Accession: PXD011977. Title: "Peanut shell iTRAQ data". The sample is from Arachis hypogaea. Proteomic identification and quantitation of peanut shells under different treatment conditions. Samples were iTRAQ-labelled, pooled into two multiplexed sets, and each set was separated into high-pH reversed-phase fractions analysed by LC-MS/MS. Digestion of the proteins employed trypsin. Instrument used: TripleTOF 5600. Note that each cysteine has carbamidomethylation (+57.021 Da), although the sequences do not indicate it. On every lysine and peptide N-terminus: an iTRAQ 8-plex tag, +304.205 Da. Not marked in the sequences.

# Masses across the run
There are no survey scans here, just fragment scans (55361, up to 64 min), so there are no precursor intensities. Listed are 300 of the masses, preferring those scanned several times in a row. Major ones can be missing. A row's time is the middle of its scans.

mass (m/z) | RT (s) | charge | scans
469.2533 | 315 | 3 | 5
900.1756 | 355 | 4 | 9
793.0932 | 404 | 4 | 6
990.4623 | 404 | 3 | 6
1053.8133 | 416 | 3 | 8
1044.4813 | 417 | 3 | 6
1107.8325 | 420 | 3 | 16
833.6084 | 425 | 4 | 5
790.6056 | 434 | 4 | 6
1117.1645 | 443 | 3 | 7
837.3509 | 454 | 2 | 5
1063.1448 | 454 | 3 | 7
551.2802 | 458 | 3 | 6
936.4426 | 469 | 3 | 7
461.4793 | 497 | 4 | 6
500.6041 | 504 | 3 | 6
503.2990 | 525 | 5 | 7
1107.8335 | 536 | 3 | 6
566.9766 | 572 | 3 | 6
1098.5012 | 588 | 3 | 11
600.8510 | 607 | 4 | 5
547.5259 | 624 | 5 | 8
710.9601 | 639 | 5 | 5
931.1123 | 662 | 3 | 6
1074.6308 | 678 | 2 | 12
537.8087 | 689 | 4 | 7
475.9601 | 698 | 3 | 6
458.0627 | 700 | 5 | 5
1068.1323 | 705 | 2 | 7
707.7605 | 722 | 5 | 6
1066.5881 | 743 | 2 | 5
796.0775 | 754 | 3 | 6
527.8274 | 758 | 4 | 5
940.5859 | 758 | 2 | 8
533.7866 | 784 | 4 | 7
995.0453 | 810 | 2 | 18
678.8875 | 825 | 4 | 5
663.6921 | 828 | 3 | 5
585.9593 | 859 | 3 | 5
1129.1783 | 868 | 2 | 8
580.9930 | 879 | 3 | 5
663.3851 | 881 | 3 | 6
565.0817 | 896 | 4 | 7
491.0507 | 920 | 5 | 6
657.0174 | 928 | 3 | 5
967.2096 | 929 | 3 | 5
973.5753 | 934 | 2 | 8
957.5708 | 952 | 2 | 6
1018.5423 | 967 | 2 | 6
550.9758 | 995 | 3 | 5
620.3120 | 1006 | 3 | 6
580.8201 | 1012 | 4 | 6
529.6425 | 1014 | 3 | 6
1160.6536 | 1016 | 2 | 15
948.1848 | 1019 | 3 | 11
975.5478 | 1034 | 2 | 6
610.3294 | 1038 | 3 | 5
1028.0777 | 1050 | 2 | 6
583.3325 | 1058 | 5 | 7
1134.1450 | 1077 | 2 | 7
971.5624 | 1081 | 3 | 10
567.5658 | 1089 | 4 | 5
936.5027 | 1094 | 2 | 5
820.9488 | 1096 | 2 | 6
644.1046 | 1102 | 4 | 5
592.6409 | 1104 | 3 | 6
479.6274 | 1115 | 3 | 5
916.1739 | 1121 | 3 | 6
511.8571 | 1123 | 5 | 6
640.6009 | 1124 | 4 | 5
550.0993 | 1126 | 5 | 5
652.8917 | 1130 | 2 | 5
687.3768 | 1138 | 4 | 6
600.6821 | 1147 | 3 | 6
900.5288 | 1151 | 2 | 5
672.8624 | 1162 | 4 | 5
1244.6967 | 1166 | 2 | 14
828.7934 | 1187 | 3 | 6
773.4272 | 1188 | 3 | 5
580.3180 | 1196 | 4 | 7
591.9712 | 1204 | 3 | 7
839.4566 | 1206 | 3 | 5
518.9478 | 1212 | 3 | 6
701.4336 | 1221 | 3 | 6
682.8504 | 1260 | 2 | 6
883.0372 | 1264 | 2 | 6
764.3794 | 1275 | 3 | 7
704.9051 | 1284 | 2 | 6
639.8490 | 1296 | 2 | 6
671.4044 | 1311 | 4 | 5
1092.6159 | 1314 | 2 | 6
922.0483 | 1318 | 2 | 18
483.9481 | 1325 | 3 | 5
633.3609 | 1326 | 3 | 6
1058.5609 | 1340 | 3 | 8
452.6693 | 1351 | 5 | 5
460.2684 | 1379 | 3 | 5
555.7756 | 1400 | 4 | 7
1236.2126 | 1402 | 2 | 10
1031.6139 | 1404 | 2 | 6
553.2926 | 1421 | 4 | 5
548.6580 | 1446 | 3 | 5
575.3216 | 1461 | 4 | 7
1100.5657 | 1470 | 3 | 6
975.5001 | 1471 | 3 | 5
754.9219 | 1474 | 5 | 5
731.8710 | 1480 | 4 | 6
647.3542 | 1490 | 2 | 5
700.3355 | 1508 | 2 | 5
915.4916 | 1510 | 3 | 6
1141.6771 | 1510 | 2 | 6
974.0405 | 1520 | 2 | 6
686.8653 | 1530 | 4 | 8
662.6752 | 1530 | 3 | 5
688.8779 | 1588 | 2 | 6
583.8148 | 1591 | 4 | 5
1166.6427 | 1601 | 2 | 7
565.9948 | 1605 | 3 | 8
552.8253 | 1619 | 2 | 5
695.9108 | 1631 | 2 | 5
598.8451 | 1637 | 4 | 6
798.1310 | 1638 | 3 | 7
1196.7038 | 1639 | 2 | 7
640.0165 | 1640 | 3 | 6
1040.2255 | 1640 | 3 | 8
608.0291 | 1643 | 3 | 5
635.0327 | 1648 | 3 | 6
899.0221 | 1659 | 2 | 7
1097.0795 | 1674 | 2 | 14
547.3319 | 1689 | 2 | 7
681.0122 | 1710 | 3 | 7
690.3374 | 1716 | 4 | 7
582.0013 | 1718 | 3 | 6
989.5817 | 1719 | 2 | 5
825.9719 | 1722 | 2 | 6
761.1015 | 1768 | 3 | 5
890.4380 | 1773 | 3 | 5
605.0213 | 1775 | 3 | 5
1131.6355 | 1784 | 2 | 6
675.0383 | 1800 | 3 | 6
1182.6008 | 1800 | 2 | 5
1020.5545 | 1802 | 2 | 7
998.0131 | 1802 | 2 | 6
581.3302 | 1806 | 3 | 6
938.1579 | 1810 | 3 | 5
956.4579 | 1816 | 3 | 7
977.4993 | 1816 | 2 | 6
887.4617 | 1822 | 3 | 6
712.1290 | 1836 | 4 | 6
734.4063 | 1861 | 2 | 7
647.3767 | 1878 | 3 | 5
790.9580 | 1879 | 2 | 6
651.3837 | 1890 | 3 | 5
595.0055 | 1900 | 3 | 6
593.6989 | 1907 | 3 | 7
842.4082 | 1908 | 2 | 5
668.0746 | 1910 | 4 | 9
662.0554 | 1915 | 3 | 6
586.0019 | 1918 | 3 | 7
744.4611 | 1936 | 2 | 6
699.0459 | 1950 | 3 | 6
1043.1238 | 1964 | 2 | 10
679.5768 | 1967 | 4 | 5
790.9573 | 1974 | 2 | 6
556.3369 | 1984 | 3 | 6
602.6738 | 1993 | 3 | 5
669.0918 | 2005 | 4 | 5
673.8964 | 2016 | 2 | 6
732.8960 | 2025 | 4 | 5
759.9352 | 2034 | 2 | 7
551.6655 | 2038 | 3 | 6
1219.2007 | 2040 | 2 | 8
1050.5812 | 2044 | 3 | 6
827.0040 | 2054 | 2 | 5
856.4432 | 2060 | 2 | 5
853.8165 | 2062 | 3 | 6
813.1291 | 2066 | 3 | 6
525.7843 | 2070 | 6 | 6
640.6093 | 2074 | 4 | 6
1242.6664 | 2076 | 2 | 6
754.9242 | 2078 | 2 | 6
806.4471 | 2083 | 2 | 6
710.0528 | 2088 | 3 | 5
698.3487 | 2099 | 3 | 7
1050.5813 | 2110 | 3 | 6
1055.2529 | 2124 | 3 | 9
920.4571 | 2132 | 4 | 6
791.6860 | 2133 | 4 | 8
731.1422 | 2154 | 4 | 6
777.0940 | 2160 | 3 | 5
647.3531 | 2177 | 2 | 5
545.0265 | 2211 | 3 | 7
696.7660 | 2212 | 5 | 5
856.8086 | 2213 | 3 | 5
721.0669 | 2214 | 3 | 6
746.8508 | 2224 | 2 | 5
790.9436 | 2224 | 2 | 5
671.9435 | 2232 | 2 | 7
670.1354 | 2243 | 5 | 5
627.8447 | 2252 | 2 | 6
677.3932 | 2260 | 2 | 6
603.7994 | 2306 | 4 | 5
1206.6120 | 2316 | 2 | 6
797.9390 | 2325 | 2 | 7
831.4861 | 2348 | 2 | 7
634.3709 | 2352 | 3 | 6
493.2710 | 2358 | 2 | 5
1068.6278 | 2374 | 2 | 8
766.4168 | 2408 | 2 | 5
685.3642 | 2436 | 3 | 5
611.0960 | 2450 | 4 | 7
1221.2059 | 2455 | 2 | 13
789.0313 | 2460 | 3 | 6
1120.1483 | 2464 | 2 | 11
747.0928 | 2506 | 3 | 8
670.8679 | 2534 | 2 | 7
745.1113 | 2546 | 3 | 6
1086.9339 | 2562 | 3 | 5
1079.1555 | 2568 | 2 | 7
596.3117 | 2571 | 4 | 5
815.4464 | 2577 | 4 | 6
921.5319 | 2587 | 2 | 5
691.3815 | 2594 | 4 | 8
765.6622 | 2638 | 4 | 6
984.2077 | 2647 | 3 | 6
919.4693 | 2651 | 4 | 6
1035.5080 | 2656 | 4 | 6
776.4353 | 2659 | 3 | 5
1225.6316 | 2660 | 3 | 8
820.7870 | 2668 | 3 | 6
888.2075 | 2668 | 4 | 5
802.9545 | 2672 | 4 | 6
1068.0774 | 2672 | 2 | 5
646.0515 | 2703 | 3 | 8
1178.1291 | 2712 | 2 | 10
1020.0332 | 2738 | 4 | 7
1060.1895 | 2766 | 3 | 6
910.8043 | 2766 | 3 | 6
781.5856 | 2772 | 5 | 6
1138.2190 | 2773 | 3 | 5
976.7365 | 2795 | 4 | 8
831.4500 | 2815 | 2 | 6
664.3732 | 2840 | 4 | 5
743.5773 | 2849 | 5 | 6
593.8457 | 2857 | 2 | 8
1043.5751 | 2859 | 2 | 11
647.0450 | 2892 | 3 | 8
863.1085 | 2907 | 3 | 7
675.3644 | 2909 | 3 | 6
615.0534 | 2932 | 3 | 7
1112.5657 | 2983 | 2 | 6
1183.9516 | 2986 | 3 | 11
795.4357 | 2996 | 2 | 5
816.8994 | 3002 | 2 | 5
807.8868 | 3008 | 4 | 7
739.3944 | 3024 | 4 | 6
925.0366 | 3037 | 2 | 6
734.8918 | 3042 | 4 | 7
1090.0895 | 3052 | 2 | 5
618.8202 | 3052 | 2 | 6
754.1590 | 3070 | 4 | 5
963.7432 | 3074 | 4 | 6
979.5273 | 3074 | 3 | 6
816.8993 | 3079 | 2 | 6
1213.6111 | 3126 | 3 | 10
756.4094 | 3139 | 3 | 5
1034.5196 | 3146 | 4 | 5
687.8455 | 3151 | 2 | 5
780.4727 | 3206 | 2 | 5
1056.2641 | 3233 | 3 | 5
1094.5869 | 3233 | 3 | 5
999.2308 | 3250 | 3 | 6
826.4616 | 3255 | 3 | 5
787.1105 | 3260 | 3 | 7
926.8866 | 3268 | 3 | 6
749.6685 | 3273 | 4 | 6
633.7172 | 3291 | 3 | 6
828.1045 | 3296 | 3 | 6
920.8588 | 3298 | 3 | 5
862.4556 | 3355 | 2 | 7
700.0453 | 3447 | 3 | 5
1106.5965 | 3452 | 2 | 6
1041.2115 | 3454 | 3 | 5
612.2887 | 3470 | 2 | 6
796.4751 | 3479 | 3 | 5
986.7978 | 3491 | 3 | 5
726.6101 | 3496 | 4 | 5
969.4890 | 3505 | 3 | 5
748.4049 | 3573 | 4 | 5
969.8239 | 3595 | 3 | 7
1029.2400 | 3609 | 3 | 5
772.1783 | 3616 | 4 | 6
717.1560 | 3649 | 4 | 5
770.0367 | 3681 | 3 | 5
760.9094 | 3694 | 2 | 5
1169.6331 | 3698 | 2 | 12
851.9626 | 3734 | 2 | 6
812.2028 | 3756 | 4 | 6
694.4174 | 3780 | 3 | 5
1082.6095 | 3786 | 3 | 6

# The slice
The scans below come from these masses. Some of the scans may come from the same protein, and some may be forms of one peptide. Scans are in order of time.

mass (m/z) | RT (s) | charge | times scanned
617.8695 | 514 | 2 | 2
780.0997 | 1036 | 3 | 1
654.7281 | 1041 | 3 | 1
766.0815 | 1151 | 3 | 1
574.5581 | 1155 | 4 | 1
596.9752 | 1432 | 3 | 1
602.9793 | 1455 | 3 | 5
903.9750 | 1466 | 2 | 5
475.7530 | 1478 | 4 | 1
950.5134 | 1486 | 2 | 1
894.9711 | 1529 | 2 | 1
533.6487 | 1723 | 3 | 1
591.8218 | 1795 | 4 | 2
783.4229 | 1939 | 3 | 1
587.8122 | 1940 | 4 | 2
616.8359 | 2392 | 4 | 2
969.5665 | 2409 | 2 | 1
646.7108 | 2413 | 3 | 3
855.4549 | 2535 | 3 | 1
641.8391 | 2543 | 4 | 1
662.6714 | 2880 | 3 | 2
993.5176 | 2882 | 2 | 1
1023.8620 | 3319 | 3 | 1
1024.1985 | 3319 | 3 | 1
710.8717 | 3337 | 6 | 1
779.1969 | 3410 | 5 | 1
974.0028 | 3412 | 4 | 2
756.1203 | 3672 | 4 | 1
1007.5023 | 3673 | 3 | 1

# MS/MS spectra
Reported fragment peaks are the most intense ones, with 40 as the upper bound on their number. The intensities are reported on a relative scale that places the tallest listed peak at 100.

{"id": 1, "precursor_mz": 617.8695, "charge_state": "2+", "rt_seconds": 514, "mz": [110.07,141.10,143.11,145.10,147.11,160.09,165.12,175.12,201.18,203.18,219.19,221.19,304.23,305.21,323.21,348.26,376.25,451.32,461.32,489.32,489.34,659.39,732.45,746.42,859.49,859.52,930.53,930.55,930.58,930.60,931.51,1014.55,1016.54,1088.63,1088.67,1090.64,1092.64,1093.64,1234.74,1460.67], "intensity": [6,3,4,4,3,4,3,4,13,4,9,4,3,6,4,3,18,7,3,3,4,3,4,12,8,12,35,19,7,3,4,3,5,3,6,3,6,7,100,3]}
Ion assignments: y1 +R at 175.12; y6 at 659.39; y7 +S at 746.42; y8 +I at 859.49; b1 +A at 376.25; b2 +I at 489.34; b5 +SGV at 732.45; a1 at 348.26; precursor at 1234.74; intact tag at 305.21
Candidate sequences:
* AISGVQTVR | 0.99
Protein: protein-synthesizing GTPase (Ahy_A05g025646, A0A445D960)

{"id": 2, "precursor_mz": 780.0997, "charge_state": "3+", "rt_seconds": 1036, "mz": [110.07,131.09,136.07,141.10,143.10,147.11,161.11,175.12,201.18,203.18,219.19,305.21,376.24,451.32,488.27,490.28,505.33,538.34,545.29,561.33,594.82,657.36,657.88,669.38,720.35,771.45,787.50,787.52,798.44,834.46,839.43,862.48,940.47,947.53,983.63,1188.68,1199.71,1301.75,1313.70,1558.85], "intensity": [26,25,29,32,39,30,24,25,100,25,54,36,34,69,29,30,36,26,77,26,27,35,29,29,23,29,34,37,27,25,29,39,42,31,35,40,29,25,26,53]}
Ion assignments: y1 +K at 451.32; y2 +S at 538.34; y3 +M at 669.38; b4 at 787.50; b6 +PV at 983.63; b8 +SE at 1199.71
Candidate sequences:
* RLNVPVSENIDGAMSK | 0.90
Protein: Heat shock 70 kDa protein (Ahy_A01g004742, A0A445EWY8)

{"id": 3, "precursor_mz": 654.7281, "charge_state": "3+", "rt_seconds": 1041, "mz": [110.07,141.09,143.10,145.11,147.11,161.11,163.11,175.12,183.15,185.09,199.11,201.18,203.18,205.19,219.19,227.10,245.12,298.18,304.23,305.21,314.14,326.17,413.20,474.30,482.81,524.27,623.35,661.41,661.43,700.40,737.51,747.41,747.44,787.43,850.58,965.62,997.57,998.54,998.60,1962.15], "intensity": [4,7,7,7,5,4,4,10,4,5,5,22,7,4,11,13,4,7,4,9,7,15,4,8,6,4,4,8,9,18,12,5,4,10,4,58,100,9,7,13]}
Ion assignments: y1 +R at 175.12; y4 +VIS at 474.30; y6 +PE at 700.40; y7 +S at 787.43; y9 +PL at 997.57; b1 +K at 737.51; b2 +L at 850.58; b3 +D at 965.62; y2-17 at 245.12; int(PE) at 227.10; int(PLS) at 298.18; int(PLSPE) at 524.27
Candidate sequences:
* KLDPLSPEVISR | 0.99
Protein: a variant or close relative of protein-synthesizing GTPase (Ahy_A05g025646, A0A445D960)

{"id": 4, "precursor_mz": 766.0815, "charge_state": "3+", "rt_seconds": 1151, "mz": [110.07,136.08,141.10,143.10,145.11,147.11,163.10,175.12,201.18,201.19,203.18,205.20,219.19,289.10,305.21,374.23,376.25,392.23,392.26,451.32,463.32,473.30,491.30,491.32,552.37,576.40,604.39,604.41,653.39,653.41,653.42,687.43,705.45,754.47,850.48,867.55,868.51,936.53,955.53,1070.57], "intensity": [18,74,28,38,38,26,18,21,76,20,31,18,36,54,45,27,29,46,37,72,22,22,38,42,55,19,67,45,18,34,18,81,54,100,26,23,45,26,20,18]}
Ion assignments: y1 +K at 451.32; y2 +T at 552.37; y3 +T at 653.42; y4 +T at 754.47; y5 +I at 867.55; b2 +SV at 491.32; b3 +L at 604.39; b4 +T at 705.45; b5 +Y at 868.51; b6 +S at 955.53; b7 +N(deam) at 1070.57; b2-18 at 473.30; b4-18 at 687.43; b5-18 at 850.48; a2 at 463.32; a3 at 576.40; int(ACG) at 289.10; Y immonium at 136.08; intact tag at 305.21
Candidate sequences:
* SVLTYSN(deam)ACGAITTTK | 0.90
* SVLTYSNACGAITTTK via the M+1 peak | 0.10
Either deamidation, or the instrument picked a heavier isotope.
Protein: fructokinase (Ahy_B08g094306, A0A444Y8R8)

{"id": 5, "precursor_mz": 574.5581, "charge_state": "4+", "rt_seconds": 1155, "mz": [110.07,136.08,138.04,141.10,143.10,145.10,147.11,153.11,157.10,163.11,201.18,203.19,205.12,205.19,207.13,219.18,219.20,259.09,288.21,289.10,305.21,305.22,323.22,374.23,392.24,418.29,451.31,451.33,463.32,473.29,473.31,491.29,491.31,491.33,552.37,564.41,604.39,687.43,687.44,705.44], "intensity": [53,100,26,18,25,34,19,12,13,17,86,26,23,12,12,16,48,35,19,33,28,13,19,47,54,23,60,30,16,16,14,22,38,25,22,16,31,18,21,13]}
Compared with scan 4, the neutral mass is about 1.02 Da lighter. The peaks in common include scan 4's b2, b3, b4, y1 and y2.
Ion assignments: y1 +K at 451.31; y2 +T at 552.37; b1 +S at 392.24; b2 +V at 491.31; b3 +L at 604.39; b4 +T at 705.44; b2-18 at 473.31; b4-18 at 687.43; a2 at 463.32; int(ACG) at 289.10; Y immonium at 136.08
Candidate sequences:
* SVLTYSNACGAITTTK | 0.90
Protein: fructokinase (Ahy_B08g094306, A0A444Y8R8)

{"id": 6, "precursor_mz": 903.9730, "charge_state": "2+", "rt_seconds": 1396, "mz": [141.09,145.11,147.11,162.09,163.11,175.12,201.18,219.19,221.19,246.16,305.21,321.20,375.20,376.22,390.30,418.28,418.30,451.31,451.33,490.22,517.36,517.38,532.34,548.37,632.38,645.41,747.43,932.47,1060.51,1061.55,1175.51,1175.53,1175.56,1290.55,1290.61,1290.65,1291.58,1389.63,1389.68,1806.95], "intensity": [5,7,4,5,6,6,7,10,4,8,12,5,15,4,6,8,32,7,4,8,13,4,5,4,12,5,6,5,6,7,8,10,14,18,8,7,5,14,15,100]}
Ion assignments: y1 +R at 175.12; y2 +A at 246.16; y3 +E at 375.20; y4 +D at 490.22; y8 at 932.47; y9 +Q at 1060.51; y10 +D at 1175.56; y11 +D at 1290.61; y12 +V at 1389.63; b1 +I at 418.30; b2 +V at 517.36; b3 +D at 632.38; b4 +D at 747.43; a1 at 390.30; precursor at 1806.95
Candidate sequences:
* IVDDQSILEDEAR | 0.99
Protein: fructokinase (Ahy_B08g094306, A0A444Y8R8)

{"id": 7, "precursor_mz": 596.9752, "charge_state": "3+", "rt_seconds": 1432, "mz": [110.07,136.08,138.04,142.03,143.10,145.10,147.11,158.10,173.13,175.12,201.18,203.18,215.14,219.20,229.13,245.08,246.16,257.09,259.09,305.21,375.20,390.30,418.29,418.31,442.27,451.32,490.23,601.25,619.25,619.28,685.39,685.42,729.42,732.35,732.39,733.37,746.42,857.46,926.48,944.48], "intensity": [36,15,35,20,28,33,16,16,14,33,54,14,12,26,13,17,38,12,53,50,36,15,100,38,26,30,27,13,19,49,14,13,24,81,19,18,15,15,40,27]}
Ion assignments: y1 +R at 175.12; y2 +A at 246.16; y3 +E at 375.20; y4 +D at 490.23; y5 +E at 619.28; y6 +L at 732.35; b1 +I at 418.29; b4 +VD(-h2o)D at 729.42; b5 +Q at 857.46; b6 +S at 944.48; y1-17 at 158.10; y2-17 at 229.13; y5-18 at 601.25; b6-18 at 926.48; a1 at 390.30; int(ED) at 245.08; int(QSIL) at 442.27; intact tag at 305.21
Candidate sequences:
* IVD(-h2o)DQSILEDEAR | 0.45
* IVDD(-h2o)QSILEDEAR | 0.45
The peaks do not settle the modification site.
Protein: fructokinase (Ahy_B08g094306, A0A444Y8R8)

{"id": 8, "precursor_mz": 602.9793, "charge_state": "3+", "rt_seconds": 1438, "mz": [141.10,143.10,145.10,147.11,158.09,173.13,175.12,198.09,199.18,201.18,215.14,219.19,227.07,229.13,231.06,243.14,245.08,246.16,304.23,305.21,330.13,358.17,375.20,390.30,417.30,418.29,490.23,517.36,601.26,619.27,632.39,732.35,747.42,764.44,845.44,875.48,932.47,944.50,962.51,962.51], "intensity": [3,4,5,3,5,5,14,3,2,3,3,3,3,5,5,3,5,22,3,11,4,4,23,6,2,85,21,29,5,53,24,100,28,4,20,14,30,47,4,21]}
Same neutral mass as scan 6, at another charge. Recurring here: scan 6's b2, b3, b4, y1, y2, y3, y4 and y8.
Ion assignments: y1 +R at 175.12; y2 +A at 246.16; y3 +E at 375.20; y4 +D at 490.23; y5 +E at 619.27; y6 +L at 732.35; y7 +I at 845.44; y8 +S at 932.47; b1 +I at 418.29; b2 +V at 517.36; b3 +D at 632.39; b4 +D at 747.42; b5 +Q at 875.48; b6 +S at 962.51; y1-17 at 158.09; y2-17 at 229.13; y3-17 at 358.17; y5-18 at 601.26; b6-18 at 944.50; a1 at 390.30; int(LE-28) at 215.14; int(ED-18) at 227.07; int(DD) at 231.06; int(LE) at 243.14; int(ED) at 245.08; int(VDD) at 330.13; intact tag at 305.21
Candidate sequences:
* IVDDQSILEDEAR | 0.99
Protein: fructokinase (Ahy_B08g094306, A0A444Y8R8)

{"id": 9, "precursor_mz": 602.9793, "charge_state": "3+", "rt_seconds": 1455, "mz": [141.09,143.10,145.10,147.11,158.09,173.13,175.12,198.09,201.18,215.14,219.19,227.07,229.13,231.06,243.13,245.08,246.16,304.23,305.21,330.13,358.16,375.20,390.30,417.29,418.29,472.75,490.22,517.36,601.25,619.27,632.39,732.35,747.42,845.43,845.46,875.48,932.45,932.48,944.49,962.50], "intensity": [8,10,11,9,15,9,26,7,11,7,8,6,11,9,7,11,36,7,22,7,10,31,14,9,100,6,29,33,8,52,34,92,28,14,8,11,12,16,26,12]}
Same precursor as scan 8 and at about the same time. Recurring here: that scan's y1, y2, y3, y4, y5, y6, y7 and y8.
Ion assignments: y1 +R at 175.12; y2 +A at 246.16; y3 +E at 375.20; y4 +D at 490.22; y5 +E at 619.27; y6 +L at 732.35; y7 +I at 845.43; y8 +S at 932.48; b1 +I at 418.29; b2 +V at 517.36; b3 +D at 632.39; b4 +D at 747.42; b5 +Q at 875.48; b6 +S at 962.50; y1-17 at 158.09; y2-17 at 229.13; y5-18 at 601.25; y6-17^2+ at 358.16; b6-18 at 944.49; a1 at 390.30; int(LE-28) at 215.14; int(ED-18) at 227.07; int(DD) at 231.06; int(LE) at 243.13; int(ED) at 245.08; int(VDD) at 330.13; intact tag at 305.21
Candidate sequences:
* IVDDQSILEDEAR | 0.99
Protein: fructokinase (Ahy_B08g094306, A0A444Y8R8)

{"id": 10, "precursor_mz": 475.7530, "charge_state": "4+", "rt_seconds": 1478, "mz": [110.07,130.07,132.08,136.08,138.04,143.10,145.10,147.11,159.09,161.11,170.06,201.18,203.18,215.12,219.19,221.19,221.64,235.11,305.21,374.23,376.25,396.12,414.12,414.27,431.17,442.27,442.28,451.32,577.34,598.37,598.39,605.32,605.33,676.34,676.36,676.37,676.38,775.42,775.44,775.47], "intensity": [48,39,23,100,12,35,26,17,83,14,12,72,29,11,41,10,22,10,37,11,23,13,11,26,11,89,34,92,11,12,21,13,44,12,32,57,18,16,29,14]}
Ion assignments: y1 +K at 451.32; y2 +F at 598.39; b1 +H at 442.27; b1^2+ at 221.64; b2 +Y at 605.33; b3 +A at 676.37; b4 +V at 775.44; a1 at 414.27; a2 at 577.34; H immonium at 110.07; Y immonium at 136.08; W immonium at 159.09; intact tag at 305.21
Candidate sequences:
* HYAVWEDPFK | 0.99
Protein: Puromycin-sensitive aminopeptidase (Ahy_A03g012627, A0A445DU18)

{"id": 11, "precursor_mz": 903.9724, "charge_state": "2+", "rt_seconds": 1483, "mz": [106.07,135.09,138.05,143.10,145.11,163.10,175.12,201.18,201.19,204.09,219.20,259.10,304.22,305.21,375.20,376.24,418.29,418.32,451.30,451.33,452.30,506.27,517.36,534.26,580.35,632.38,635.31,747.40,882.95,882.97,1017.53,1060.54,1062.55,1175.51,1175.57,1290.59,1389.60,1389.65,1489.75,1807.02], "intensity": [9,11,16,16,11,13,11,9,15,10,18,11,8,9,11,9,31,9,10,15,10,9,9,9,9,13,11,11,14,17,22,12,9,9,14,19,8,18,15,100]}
Same precursor as scan 6. Shared peaks include scan 6's b1, b2, b3, y1, y3, y10, y11 and y12.
Ion assignments: y1 +R at 175.12; y3 +EA at 375.20; y9 at 1060.54; y10 +D at 1175.57; y11 +D at 1290.59; y12 +V at 1389.65; b1 +I at 418.29; b2 +V at 517.36; b3 +D at 632.38
Candidate sequences:
* IVDDQSILEDEAR | 0.99
Protein: fructokinase (Ahy_B08g094306, A0A444Y8R8)

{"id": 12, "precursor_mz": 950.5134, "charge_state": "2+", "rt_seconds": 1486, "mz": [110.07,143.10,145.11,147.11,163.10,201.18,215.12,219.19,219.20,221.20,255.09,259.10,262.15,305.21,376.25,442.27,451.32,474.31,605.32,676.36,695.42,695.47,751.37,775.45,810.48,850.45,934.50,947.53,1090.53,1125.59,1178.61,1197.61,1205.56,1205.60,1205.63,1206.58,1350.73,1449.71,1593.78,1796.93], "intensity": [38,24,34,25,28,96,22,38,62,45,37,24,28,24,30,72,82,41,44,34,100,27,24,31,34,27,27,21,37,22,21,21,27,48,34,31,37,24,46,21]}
The same neutral mass as scan 10, at another charge and at about the same time. Shared peaks include scan 10's b1, b3, b4 and y1.
Ion assignments: y1 +K at 451.32; y4 +DPF at 810.48; y6 +WE at 1125.59; b1 +H at 442.27; b3 +YA at 676.36; b4 +V at 775.45; b7 +WED at 1205.60; b9 +PF at 1449.71; H immonium at 110.07; intact tag at 305.21
Candidate sequences:
* HYAVWEDPFK | 0.99
Protein: Puromycin-sensitive aminopeptidase (Ahy_A03g012627, A0A445DU18)

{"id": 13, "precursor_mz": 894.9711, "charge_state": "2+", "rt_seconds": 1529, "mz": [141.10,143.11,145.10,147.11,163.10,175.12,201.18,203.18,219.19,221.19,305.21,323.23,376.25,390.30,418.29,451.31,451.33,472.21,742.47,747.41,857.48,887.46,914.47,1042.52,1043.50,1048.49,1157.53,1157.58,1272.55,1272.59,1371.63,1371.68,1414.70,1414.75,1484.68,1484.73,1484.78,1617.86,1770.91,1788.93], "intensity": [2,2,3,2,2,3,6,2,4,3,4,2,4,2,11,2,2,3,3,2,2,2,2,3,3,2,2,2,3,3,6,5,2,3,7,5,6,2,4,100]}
Relative to scan 8, this peptide measures about 17.99 Da lighter. The peaks in common include that scan's b1, b4 and y1. Shifted by that mass: scan 8's y8 to 914.47.
Ion assignments: y1 +R at 175.12; y4 +D(-h2o)EA at 472.21; y8 at 914.47; y9 +Q at 1042.52; y10 +D at 1157.53; y11 +D at 1272.55; y12 +V at 1371.63; b1 +I at 418.29; b4 +VDD at 747.41; b10 at 1414.75; b5-18 at 857.48; a1 at 390.30; intact tag at 305.21
Candidate sequences:
* IVDDQSILED(-h2o)EAR | 0.80
Protein: fructokinase (Ahy_B08g094306, A0A444Y8R8), if the peptide is right

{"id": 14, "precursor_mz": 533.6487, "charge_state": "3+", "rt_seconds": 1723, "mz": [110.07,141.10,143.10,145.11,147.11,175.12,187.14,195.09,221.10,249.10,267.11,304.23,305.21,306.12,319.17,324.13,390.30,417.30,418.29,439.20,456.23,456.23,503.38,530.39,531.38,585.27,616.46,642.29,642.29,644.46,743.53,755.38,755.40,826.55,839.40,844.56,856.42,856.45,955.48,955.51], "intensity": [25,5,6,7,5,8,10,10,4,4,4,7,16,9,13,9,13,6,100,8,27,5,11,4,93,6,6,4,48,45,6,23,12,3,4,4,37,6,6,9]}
Ion assignments: y1 +R at 175.12; y3 +GS at 319.17; y4 +H at 456.23; y5 +E at 585.27; y6 +G at 642.29; y7 +L at 755.38; y8 +T at 856.42; y9 +V at 955.51; b1 +L at 418.29; b2 +L at 531.38; b3 +L at 644.46; b4 +V at 743.53; y4-17 at 439.20; y8-17 at 839.40; a1 at 390.30; a2 at 503.38; a3 at 616.46; int(HG) at 195.09; int(EH-18) at 249.10; int(EH) at 267.11; int(GEH) at 324.13; H immonium at 110.07; intact tag at 305.21
Candidate sequences:
* LLLVTLGEHGSR | 0.99
Protein: fructokinase (Ahy_B08g094306, A0A444Y8R8)

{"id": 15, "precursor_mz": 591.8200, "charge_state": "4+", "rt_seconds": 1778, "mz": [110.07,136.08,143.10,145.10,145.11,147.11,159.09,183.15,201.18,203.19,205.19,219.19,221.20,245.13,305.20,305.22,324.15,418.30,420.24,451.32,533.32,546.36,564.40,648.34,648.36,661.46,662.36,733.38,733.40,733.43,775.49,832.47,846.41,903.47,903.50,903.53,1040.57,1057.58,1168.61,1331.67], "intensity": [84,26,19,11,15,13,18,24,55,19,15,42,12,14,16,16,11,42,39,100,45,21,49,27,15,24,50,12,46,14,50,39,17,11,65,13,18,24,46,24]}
Ion assignments: y1 +K at 451.32; y2 +L at 564.40; y4 +PN at 775.49; b1 +I at 418.30; b2 +D at 533.32; b3 +D at 648.34; b5-18 at 846.41; H immonium at 110.07; W immonium at 159.09
Candidate sequences:
* IDDESAMSLWHPNLK | 0.90
Protein: a variant or close relative of fructokinase (Ahy_B08g094306, A0A444Y8R8)
Likely interfering peptide: DLEAVAHQYPFEPLK, 4+, precursor 592.07. Ions: y3 at 661.46; b3 at 662.36; b4 at 733.40; b5 at 832.47; b6 at 903.50; b7 at 1040.57

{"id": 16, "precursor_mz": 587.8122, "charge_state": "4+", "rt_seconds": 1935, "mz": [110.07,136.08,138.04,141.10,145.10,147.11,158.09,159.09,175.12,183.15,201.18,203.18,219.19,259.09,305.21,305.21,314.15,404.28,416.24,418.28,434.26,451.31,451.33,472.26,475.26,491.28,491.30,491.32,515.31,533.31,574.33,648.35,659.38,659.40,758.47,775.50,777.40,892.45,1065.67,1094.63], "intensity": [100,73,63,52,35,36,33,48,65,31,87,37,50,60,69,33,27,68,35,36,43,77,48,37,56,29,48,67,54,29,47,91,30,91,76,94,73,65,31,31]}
Ion assignments: y1 +K at 451.31; y4 +PNL at 775.50; b3 +IDD at 648.35; b4 +E at 777.40; y4-17 at 758.47; b2-18 at 515.31; H immonium at 110.07; W immonium at 159.09; intact tag at 305.21
Candidate sequences:
* IDDEAAMSLWHPNLK | 0.90
Protein: fructokinase (Ahy_B08g094306, A0A444Y8R8)

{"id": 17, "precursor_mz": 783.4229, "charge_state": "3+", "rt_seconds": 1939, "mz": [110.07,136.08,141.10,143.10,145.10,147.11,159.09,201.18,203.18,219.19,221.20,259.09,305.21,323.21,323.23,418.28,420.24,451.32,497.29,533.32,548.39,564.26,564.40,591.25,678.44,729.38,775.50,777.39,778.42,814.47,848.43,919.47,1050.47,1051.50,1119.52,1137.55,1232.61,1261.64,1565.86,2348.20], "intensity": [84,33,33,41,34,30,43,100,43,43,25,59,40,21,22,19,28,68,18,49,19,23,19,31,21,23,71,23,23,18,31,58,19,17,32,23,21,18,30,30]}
The same neutral mass as scan 16, at another charge and at about the same time. Shared peaks include that scan's b4, y1 and y4.
Ion assignments: y1 +K at 451.32; y2 +L at 564.40; y3 +N at 678.44; y4 +P at 775.50; b2 +ID at 533.32; b4 +DE at 777.39; b5 +A at 848.43; b6 +A at 919.47; b8 +MS at 1137.55; b8-18 at 1119.52; b9-18 at 1232.61; H immonium at 110.07; W immonium at 159.09
Candidate sequences:
* IDDEAAMSLWHPNLK | 0.99
Protein: fructokinase (Ahy_B08g094306, A0A444Y8R8)

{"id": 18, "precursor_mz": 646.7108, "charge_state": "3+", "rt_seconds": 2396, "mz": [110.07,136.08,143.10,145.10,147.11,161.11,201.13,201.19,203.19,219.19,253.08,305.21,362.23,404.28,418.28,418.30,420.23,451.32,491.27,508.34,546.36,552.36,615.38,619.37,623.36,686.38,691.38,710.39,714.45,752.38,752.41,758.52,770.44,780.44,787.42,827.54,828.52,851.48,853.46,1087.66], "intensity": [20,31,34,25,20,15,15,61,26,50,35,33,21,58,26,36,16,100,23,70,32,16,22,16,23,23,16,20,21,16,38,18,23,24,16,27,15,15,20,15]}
Ion assignments: y1 +K at 451.32; y2 +G at 508.34; y4 +DE at 752.41; y5 +V at 851.48; b1 +I at 418.30; b3 +AG at 546.36; b5 +VL at 758.52; b8 +SLE at 1087.66; y3-18 at 619.37; b6-18 at 827.54; intact tag at 305.21
Candidate sequences:
* IAGVLSLEVDEGK | 0.99
Protein: Elongation factor Ts, mitochondrial (EFTS, A0A444YYV6)

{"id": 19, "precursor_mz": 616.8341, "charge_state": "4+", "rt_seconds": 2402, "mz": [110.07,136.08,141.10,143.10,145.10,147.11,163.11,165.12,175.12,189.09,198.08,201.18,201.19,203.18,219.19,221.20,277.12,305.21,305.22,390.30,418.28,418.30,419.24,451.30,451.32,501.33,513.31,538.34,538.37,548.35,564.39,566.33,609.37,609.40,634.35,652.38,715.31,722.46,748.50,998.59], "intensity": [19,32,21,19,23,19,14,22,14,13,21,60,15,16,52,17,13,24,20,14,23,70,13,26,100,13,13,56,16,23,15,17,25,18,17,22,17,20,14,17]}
Ion assignments: y1 +K at 451.32; y2 +S at 538.34; y3 +A at 609.40; y4 +I at 722.46; y6 +FE at 998.59; b1 +I at 418.30; b2-64 at 501.33; b3-18 at 634.35; a1 at 390.30
Candidate sequences:
* IM(ox)SVN(deam)GLSENVFEIASK via the M+1 peak | 0.50
* IM(ox)SVN(deam)GLSEN(deam)VFEIASK | 0.15
* IM(ox)SVNGLSEN(deam)VFEIASK via the M+1 peak | 0.05
Either deamidation, or the instrument picked a heavier isotope.
Protein: Puromycin-sensitive aminopeptidase (Ahy_A03g012627, A0A445DU18), if the peptide is right

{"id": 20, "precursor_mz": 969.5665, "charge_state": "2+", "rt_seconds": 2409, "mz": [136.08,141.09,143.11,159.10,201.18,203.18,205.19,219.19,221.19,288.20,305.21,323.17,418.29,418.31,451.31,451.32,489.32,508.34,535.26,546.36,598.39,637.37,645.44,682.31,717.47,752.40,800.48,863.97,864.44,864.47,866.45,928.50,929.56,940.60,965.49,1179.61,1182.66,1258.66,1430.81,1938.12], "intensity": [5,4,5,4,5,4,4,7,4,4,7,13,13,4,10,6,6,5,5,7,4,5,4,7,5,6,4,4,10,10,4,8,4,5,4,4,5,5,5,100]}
The same neutral mass as scan 18, at another charge and at about the same time. Shared peaks include scan 18's b1, b3, y1, y2 and y4.
Ion assignments: y1 +K at 451.32; y2 +G at 508.34; y4 +DE at 752.40; b1 +I at 418.29; b3 +AG at 546.36; b11 at 1430.81; b7-18 at 940.60; intact tag at 305.21
Candidate sequences:
* IAGVLSLEVDEGK | 0.90
Protein: Elongation factor Ts, mitochondrial (EFTS, A0A444YYV6)

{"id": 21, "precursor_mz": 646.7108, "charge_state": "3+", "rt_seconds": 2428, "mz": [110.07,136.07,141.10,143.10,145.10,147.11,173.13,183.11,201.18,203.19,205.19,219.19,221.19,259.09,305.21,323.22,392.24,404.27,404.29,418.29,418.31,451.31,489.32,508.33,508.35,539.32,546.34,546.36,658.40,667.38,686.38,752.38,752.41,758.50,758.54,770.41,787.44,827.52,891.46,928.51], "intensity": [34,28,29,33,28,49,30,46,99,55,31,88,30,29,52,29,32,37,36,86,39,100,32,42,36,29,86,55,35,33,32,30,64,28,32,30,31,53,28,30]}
Same precursor as scan 18. The peaks in common include scan 18's b1, b3, b5, y1, y2 and y4.
Ion assignments: y1 +K at 451.31; y2 +G at 508.33; y4 +DE at 752.41; b1 +I at 418.29; b2 +A at 489.32; b3 +G at 546.36; b5 +VL at 758.50; b6-18 at 827.52; intact tag at 305.21
Candidate sequences:
* IAGVLSLEVDEGK | 0.99
Protein: Elongation factor Ts, mitochondrial (EFTS, A0A444YYV6)

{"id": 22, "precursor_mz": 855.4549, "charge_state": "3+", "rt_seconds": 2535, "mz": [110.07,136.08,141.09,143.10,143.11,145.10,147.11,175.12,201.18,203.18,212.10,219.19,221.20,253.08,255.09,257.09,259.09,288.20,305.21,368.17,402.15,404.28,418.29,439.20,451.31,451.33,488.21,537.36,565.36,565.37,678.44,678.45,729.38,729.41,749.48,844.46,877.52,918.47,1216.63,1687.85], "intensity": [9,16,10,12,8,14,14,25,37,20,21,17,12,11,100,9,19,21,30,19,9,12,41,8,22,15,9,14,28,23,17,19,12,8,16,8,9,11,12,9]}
Ion assignments: y1 +K at 451.31; y3 +YD at 729.41; y7 at 1216.63; b1 +I at 418.29; b2 +F at 565.36; b3 +L at 678.45; b4 +A at 749.48; a2 at 537.36; int(PNFE) at 488.21; Y immonium at 136.08; intact tag at 305.21
Candidate sequences:
* IFLAQENLDPNFEYDK | 0.90
Protein: AAA+ ATPase domain-containing protein (Ahy_B03g067840, A0A445A7U7)

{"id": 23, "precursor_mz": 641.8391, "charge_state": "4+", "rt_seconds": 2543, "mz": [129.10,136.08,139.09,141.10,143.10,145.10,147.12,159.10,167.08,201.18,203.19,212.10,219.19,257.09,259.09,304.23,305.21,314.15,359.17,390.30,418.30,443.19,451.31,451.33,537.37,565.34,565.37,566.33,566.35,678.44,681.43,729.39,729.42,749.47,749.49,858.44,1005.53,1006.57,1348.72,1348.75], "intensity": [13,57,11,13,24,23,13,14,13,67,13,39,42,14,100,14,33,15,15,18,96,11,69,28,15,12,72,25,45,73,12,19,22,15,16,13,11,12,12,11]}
The same neutral mass as scan 22, at another charge and at about the same time. Recurring here: that scan's b1, b2, b3, b4, y1 and y3.
Ion assignments: y1 +K at 451.31; y2 +D at 566.35; y3 +Y at 729.42; y4 +E at 858.44; y5 +F at 1005.53; b1 +I at 418.30; b2 +F at 565.37; b3 +L at 678.44; b4 +A at 749.49; b6 +QE at 1006.57; b9 +NLD at 1348.75; a1 at 390.30; a2 at 537.37; int(PN) at 212.10; Y immonium at 136.08; intact tag at 305.21
Candidate sequences:
* IFLAQENLDPNFEYDK | 0.99
Protein: AAA+ ATPase domain-containing protein (Ahy_B03g067840, A0A445A7U7)

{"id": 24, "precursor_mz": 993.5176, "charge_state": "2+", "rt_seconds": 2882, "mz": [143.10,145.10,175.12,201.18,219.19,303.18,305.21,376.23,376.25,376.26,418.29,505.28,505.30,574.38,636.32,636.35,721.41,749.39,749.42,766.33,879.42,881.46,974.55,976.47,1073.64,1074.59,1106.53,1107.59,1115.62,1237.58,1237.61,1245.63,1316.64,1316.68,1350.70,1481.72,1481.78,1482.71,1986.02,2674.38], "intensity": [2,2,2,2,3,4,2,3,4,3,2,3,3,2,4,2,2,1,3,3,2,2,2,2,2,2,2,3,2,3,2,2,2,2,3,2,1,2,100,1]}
Ion assignments: y1 +R at 175.12; y3 +GA at 303.18; y9 at 879.42; y12 +MLN at 1237.61; y13 +L at 1350.70; y14 +M at 1481.72; b1 +A at 376.25; b2 +E at 505.30; b3 +M at 636.32; b4 +L at 749.42; b7 +MLN at 1107.59; y10-17 at 976.47; precursor at 1986.02
Candidate sequences:
* AEMLMLNIGSMSTGAR | 0.90
Protein: protein-synthesizing GTPase (Ahy_A05g025646, A0A445D960)

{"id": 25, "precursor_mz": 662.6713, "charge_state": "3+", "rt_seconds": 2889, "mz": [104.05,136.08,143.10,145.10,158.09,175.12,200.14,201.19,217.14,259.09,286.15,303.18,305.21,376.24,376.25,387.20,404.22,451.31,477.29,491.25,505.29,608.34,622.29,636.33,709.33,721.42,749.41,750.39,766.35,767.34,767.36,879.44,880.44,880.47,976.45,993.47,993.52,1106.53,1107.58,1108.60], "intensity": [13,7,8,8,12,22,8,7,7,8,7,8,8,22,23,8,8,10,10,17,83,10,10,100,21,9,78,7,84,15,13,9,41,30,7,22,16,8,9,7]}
The same neutral mass as scan 24, in a different charge state and at about the same time. Recurring here: that scan's b1, b2, b3, b4, b7, y1, y3 and y9.
Ion assignments: y1 +R at 175.12; y3 +GA at 303.18; y4 +T at 404.22; y5 +S at 491.25; y6 +M at 622.29; y7 +S at 709.33; y8 +G at 766.35; y9 +I at 879.44; y10 +N at 993.47; b1 +A at 376.25; b2 +E at 505.29; b3 +M at 636.33; b4 +L at 749.41; b5 +M at 880.47; b7 +LN at 1107.58; y1-17 at 158.09; y3-17 at 286.15; y4-17 at 387.20; y10-17 at 976.45; a2 at 477.29; a3 at 608.34; a4 at 721.42; M immonium at 104.05
Candidate sequences:
* AEMLMLNIGSMSTGAR | 0.99
Protein: protein-synthesizing GTPase (Ahy_A05g025646, A0A445D960)

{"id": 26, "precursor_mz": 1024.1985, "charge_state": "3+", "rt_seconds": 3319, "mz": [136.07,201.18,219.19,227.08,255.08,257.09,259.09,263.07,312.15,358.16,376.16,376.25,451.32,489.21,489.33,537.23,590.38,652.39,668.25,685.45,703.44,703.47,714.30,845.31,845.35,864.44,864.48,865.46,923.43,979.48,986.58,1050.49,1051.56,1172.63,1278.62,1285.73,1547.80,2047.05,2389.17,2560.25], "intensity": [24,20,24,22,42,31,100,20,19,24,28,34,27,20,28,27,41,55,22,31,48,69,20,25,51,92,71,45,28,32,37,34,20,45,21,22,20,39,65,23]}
Ion assignments: y6 at 652.39; y8 +PD at 864.48; y12 at 1278.62; b1 +A at 376.25; b2 +I at 489.33; b3 +T at 590.38; b4 +L at 703.47; b7 +PGE at 986.58; b9 +GE at 1172.63; b10 +I at 1285.73; b12 +M(ox)D at 1547.80; b4-18 at 685.45; int(IM(ox)D) at 376.16
Candidate sequences:
* AITLPGEGEIM(ox)DLMEVADPDAVHAVR via the M+1 peak | 0.70
* AITLPGEGEIMDLM(ox)EVADPDAVHAVR via the M+1 peak | 0.15
The peaks do not settle the modification site.
Protein: Puromycin-sensitive aminopeptidase (Ahy_A03g012627, A0A445DU18)

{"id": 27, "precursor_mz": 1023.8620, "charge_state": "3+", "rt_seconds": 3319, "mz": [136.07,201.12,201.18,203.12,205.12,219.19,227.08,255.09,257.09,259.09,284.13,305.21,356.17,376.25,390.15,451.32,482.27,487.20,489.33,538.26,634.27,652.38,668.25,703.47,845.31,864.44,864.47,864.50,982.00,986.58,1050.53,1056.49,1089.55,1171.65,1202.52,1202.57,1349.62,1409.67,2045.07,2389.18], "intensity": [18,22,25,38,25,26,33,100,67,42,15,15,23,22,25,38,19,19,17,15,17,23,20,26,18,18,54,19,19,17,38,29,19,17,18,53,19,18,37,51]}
Ion assignments: y6 at 652.38; y8 +PD at 864.47; y10 +AD at 1050.53; y13 +MEV at 1409.67; b1 +A at 376.25; b2 +I at 489.33; b4 +TL at 703.47; b7 +PGE at 986.58; intact tag at 305.21
Candidate sequences:
* AITLPGEGEIM(ox)DLMEVADPDAVHAVR | 0.75
* AITLPGEGEIMDLM(ox)EVADPDAVHAVR | 0.15
The peaks do not settle the modification site.
Protein: Puromycin-sensitive aminopeptidase (Ahy_A03g012627, A0A445DU18)

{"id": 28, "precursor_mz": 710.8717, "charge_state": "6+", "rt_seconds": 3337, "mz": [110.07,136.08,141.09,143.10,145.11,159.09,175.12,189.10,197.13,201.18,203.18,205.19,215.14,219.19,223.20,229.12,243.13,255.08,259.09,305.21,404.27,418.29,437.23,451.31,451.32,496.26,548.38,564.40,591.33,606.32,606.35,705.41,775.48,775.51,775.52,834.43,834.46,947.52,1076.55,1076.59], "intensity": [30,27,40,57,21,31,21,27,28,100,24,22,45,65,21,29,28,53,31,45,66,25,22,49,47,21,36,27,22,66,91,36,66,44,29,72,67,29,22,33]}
Ion assignments: y1 +K at 451.32; y4 +PNL at 775.51; b3 +VSD at 606.35; b4 +V at 705.41; b5 +E at 834.46; b7 +LE at 1076.59; H immonium at 110.07; W immonium at 159.09; intact tag at 305.21
Candidate sequences:
* VSDVELEFLTESDKIDDEAAM(ox)SLWHPNLK | 0.90
Protein: fructokinase (Ahy_B08g094306, A0A444Y8R8)

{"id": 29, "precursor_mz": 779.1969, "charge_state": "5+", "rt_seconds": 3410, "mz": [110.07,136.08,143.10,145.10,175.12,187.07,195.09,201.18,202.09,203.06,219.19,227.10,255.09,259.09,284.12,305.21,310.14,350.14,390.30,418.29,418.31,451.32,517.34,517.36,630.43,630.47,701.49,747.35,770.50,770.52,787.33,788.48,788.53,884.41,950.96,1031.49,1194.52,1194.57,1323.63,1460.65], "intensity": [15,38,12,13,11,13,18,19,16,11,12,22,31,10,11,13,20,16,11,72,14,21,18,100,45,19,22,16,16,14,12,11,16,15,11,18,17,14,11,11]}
Ion assignments: y1 +R at 175.12; y6 at 747.35; y7 +H at 884.41; y8 +F at 1031.49; y9 +Y at 1194.52; y11 +HE at 1460.65; b1 +L at 418.29; b2 +V at 517.36; b4 +LA at 701.49; b5-18 at 770.52; a1 at 390.30; int(DA) at 187.07; int(GH) at 195.09; int(SD) at 203.06; int(ADY) at 350.14; H immonium at 110.07; Y immonium at 136.08
Candidate sequences:
* LVLASPETASDADYAAILGVIGHEYFHNWTGNR | 0.90
Protein: Puromycin-sensitive aminopeptidase (Ahy_A03g012627, A0A445DU18)

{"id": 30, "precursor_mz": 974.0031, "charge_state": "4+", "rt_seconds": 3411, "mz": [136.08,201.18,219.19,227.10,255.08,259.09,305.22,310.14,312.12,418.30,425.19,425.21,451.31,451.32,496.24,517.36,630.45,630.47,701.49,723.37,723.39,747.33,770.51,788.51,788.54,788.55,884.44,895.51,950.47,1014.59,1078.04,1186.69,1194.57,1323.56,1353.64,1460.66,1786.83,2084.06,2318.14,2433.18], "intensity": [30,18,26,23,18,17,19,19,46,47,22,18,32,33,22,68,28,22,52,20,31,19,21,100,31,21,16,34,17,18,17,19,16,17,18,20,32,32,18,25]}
Ion assignments: y9 at 1194.57; y10 +E at 1323.56; y11 +H at 1460.66; y15 at 1786.83; y16^2+ +L at 950.47; y18 +AI at 2084.06; y19^2+ +A at 1078.04; y20 +Y at 2318.14; y21 +D at 2433.18; y24^2+ +SDA at 1353.64; b1 +L at 418.30; b2 +V at 517.36; b3 +L at 630.45; b4 +A at 701.49; b5 +S at 788.51; b9 at 1186.69; b5-18 at 770.51; Y immonium at 136.08
Candidate sequences:
* LVLASPETASDADYAAILGVIGHEYFHNWTGNR via the M+1 peak | 0.90
Protein: Puromycin-sensitive aminopeptidase (Ahy_A03g012627, A0A445DU18)

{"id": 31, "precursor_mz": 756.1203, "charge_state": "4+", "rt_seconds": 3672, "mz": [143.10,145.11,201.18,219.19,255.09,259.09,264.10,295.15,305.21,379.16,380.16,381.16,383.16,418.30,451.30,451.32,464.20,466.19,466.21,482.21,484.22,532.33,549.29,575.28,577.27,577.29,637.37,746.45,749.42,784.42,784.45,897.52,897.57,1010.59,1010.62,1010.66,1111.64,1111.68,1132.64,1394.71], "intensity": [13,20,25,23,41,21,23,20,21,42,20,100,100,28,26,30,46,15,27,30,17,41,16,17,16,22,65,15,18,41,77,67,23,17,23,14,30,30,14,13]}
Ion assignments: -
Candidate sequences: unidentified

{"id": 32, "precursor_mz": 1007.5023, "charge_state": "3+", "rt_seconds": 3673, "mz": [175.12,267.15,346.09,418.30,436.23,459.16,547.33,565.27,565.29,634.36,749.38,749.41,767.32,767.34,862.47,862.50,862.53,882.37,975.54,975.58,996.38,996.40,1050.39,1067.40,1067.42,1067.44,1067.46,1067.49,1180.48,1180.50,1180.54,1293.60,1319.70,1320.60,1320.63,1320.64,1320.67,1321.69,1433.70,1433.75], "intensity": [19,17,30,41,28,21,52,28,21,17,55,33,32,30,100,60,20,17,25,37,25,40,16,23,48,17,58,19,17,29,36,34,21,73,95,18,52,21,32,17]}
Ion assignments: y1 +R at 175.12; y3 +FN at 436.23; y4 +E at 565.27; y6 +SD at 767.34; y7 +D at 882.37; y8 +N at 996.40; y9 +A at 1067.44; y10 +L at 1180.50; y11 +L at 1293.60; b1 +L at 418.30; b2 +E at 547.33; b3 +S at 634.36; b4 +D at 749.41; b5 +L at 862.50; b6 +I at 975.58; b9 +DDD at 1320.64; b10 +L at 1433.75; y9-17 at 1050.39; int(DDD) at 346.09
Candidate sequences:
* LESDLIDDDLFFLLANDSDEFNR | 0.99
Protein: Puromycin-sensitive aminopeptidase (Ahy_A03g012627, A0A445DU18)

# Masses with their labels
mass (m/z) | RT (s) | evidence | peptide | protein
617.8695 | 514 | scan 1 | AISGVQTVR | protein-synthesizing GTPase (A0A445D960)
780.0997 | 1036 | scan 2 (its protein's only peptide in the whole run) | RLNVPVSENIDGAMSK | Heat shock 70 kDa protein (A0A445EWY8) (rests on one peptide)
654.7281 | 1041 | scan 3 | KLDPLSPEVISR | a variant or close relative of protein-synthesizing GTPase (A0A445D960)
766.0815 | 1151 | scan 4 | SVLTYSN(deam)ACGAITTTK | fructokinase (A0A444Y8R8)
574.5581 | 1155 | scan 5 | SVLTYSNACGAITTTK | fructokinase (A0A444Y8R8)
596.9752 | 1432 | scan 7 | IVD(-h2o)DQSILEDEAR (site uncertain) | fructokinase (A0A444Y8R8)
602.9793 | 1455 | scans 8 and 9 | IVDDQSILEDEAR | fructokinase (A0A444Y8R8)
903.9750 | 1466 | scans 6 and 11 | IVDDQSILEDEAR | fructokinase (A0A444Y8R8)
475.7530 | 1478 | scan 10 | HYAVWEDPFK | Puromycin-sensitive aminopeptidase (A0A445DU18)
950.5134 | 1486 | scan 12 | HYAVWEDPFK | Puromycin-sensitive aminopeptidase (A0A445DU18)
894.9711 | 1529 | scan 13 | IVDDQSILED(-h2o)EAR (uncertain) | fructokinase (A0A444Y8R8), if the peptide is right
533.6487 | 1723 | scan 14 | LLLVTLGEHGSR | fructokinase (A0A444Y8R8)
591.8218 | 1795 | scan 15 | IDDESAMSLWHPNLK | a variant or close relative of fructokinase (A0A444Y8R8)
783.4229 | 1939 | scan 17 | IDDEAAMSLWHPNLK | fructokinase (A0A444Y8R8)
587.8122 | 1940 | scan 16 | IDDEAAMSLWHPNLK | fructokinase (A0A444Y8R8)
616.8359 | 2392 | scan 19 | IM(ox)SVN(deam)GLSENVFEIASK via the M+1 peak (uncertain) | Puromycin-sensitive aminopeptidase (A0A445DU18), if the peptide is right
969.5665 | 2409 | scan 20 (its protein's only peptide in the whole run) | IAGVLSLEVDEGK | EFTS (rests on one peptide)
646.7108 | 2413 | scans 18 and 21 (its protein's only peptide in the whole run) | IAGVLSLEVDEGK | EFTS (rests on one peptide)
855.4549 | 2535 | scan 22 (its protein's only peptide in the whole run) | IFLAQENLDPNFEYDK | AAA+ ATPase domain-containing protein (A0A445A7U7) (rests on one peptide)
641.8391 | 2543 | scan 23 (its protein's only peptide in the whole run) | IFLAQENLDPNFEYDK | AAA+ ATPase domain-containing protein (A0A445A7U7) (rests on one peptide)
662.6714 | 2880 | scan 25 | AEMLMLNIGSMSTGAR | protein-synthesizing GTPase (A0A445D960)
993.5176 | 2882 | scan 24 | AEMLMLNIGSMSTGAR | protein-synthesizing GTPase (A0A445D960)
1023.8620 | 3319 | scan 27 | AITLPGEGEIM(ox)DLMEVADPDAVHAVR (site uncertain) | Puromycin-sensitive aminopeptidase (A0A445DU18)
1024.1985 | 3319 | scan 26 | AITLPGEGEIM(ox)DLMEVADPDAVHAVR via the M+1 peak (site uncertain) | Puromycin-sensitive aminopeptidase (A0A445DU18)
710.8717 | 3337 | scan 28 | VSDVELEFLTESDKIDDEAAM(ox)SLWHPNLK | fructokinase (A0A444Y8R8)
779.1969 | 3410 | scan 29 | LVLASPETASDADYAAILGVIGHEYFHNWTGNR | Puromycin-sensitive aminopeptidase (A0A445DU18)
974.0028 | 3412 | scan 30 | LVLASPETASDADYAAILGVIGHEYFHNWTGNR via the M+1 peak | Puromycin-sensitive aminopeptidase (A0A445DU18)
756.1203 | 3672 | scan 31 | no label | -
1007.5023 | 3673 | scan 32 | LESDLIDDDLFFLLANDSDEFNR | Puromycin-sensitive aminopeptidase (A0A445DU18)

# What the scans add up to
- Scans 1, 3, 24 and 25: 3 peptides of protein-synthesizing GTPase (Ahy_A05g025646, A0A445D960) or of its close relatives.
- Scans 4, 5, 6, 7, 8, 9, 11, 14, 15, 16, 17 and 28: 6 peptides of fructokinase (Ahy_B08g094306, A0A444Y8R8) or of its close relatives. Scan 13 may belong here too.
- Scans 10, 12, 26, 27, 29, 30 and 32: 4 peptides of Puromycin-sensitive aminopeptidase (Ahy_A03g012627, A0A445DU18). These scans cover residues 270-279, 373-405, 693-715 and 767-792 of its 1022 residues. Scan 19 may belong here too.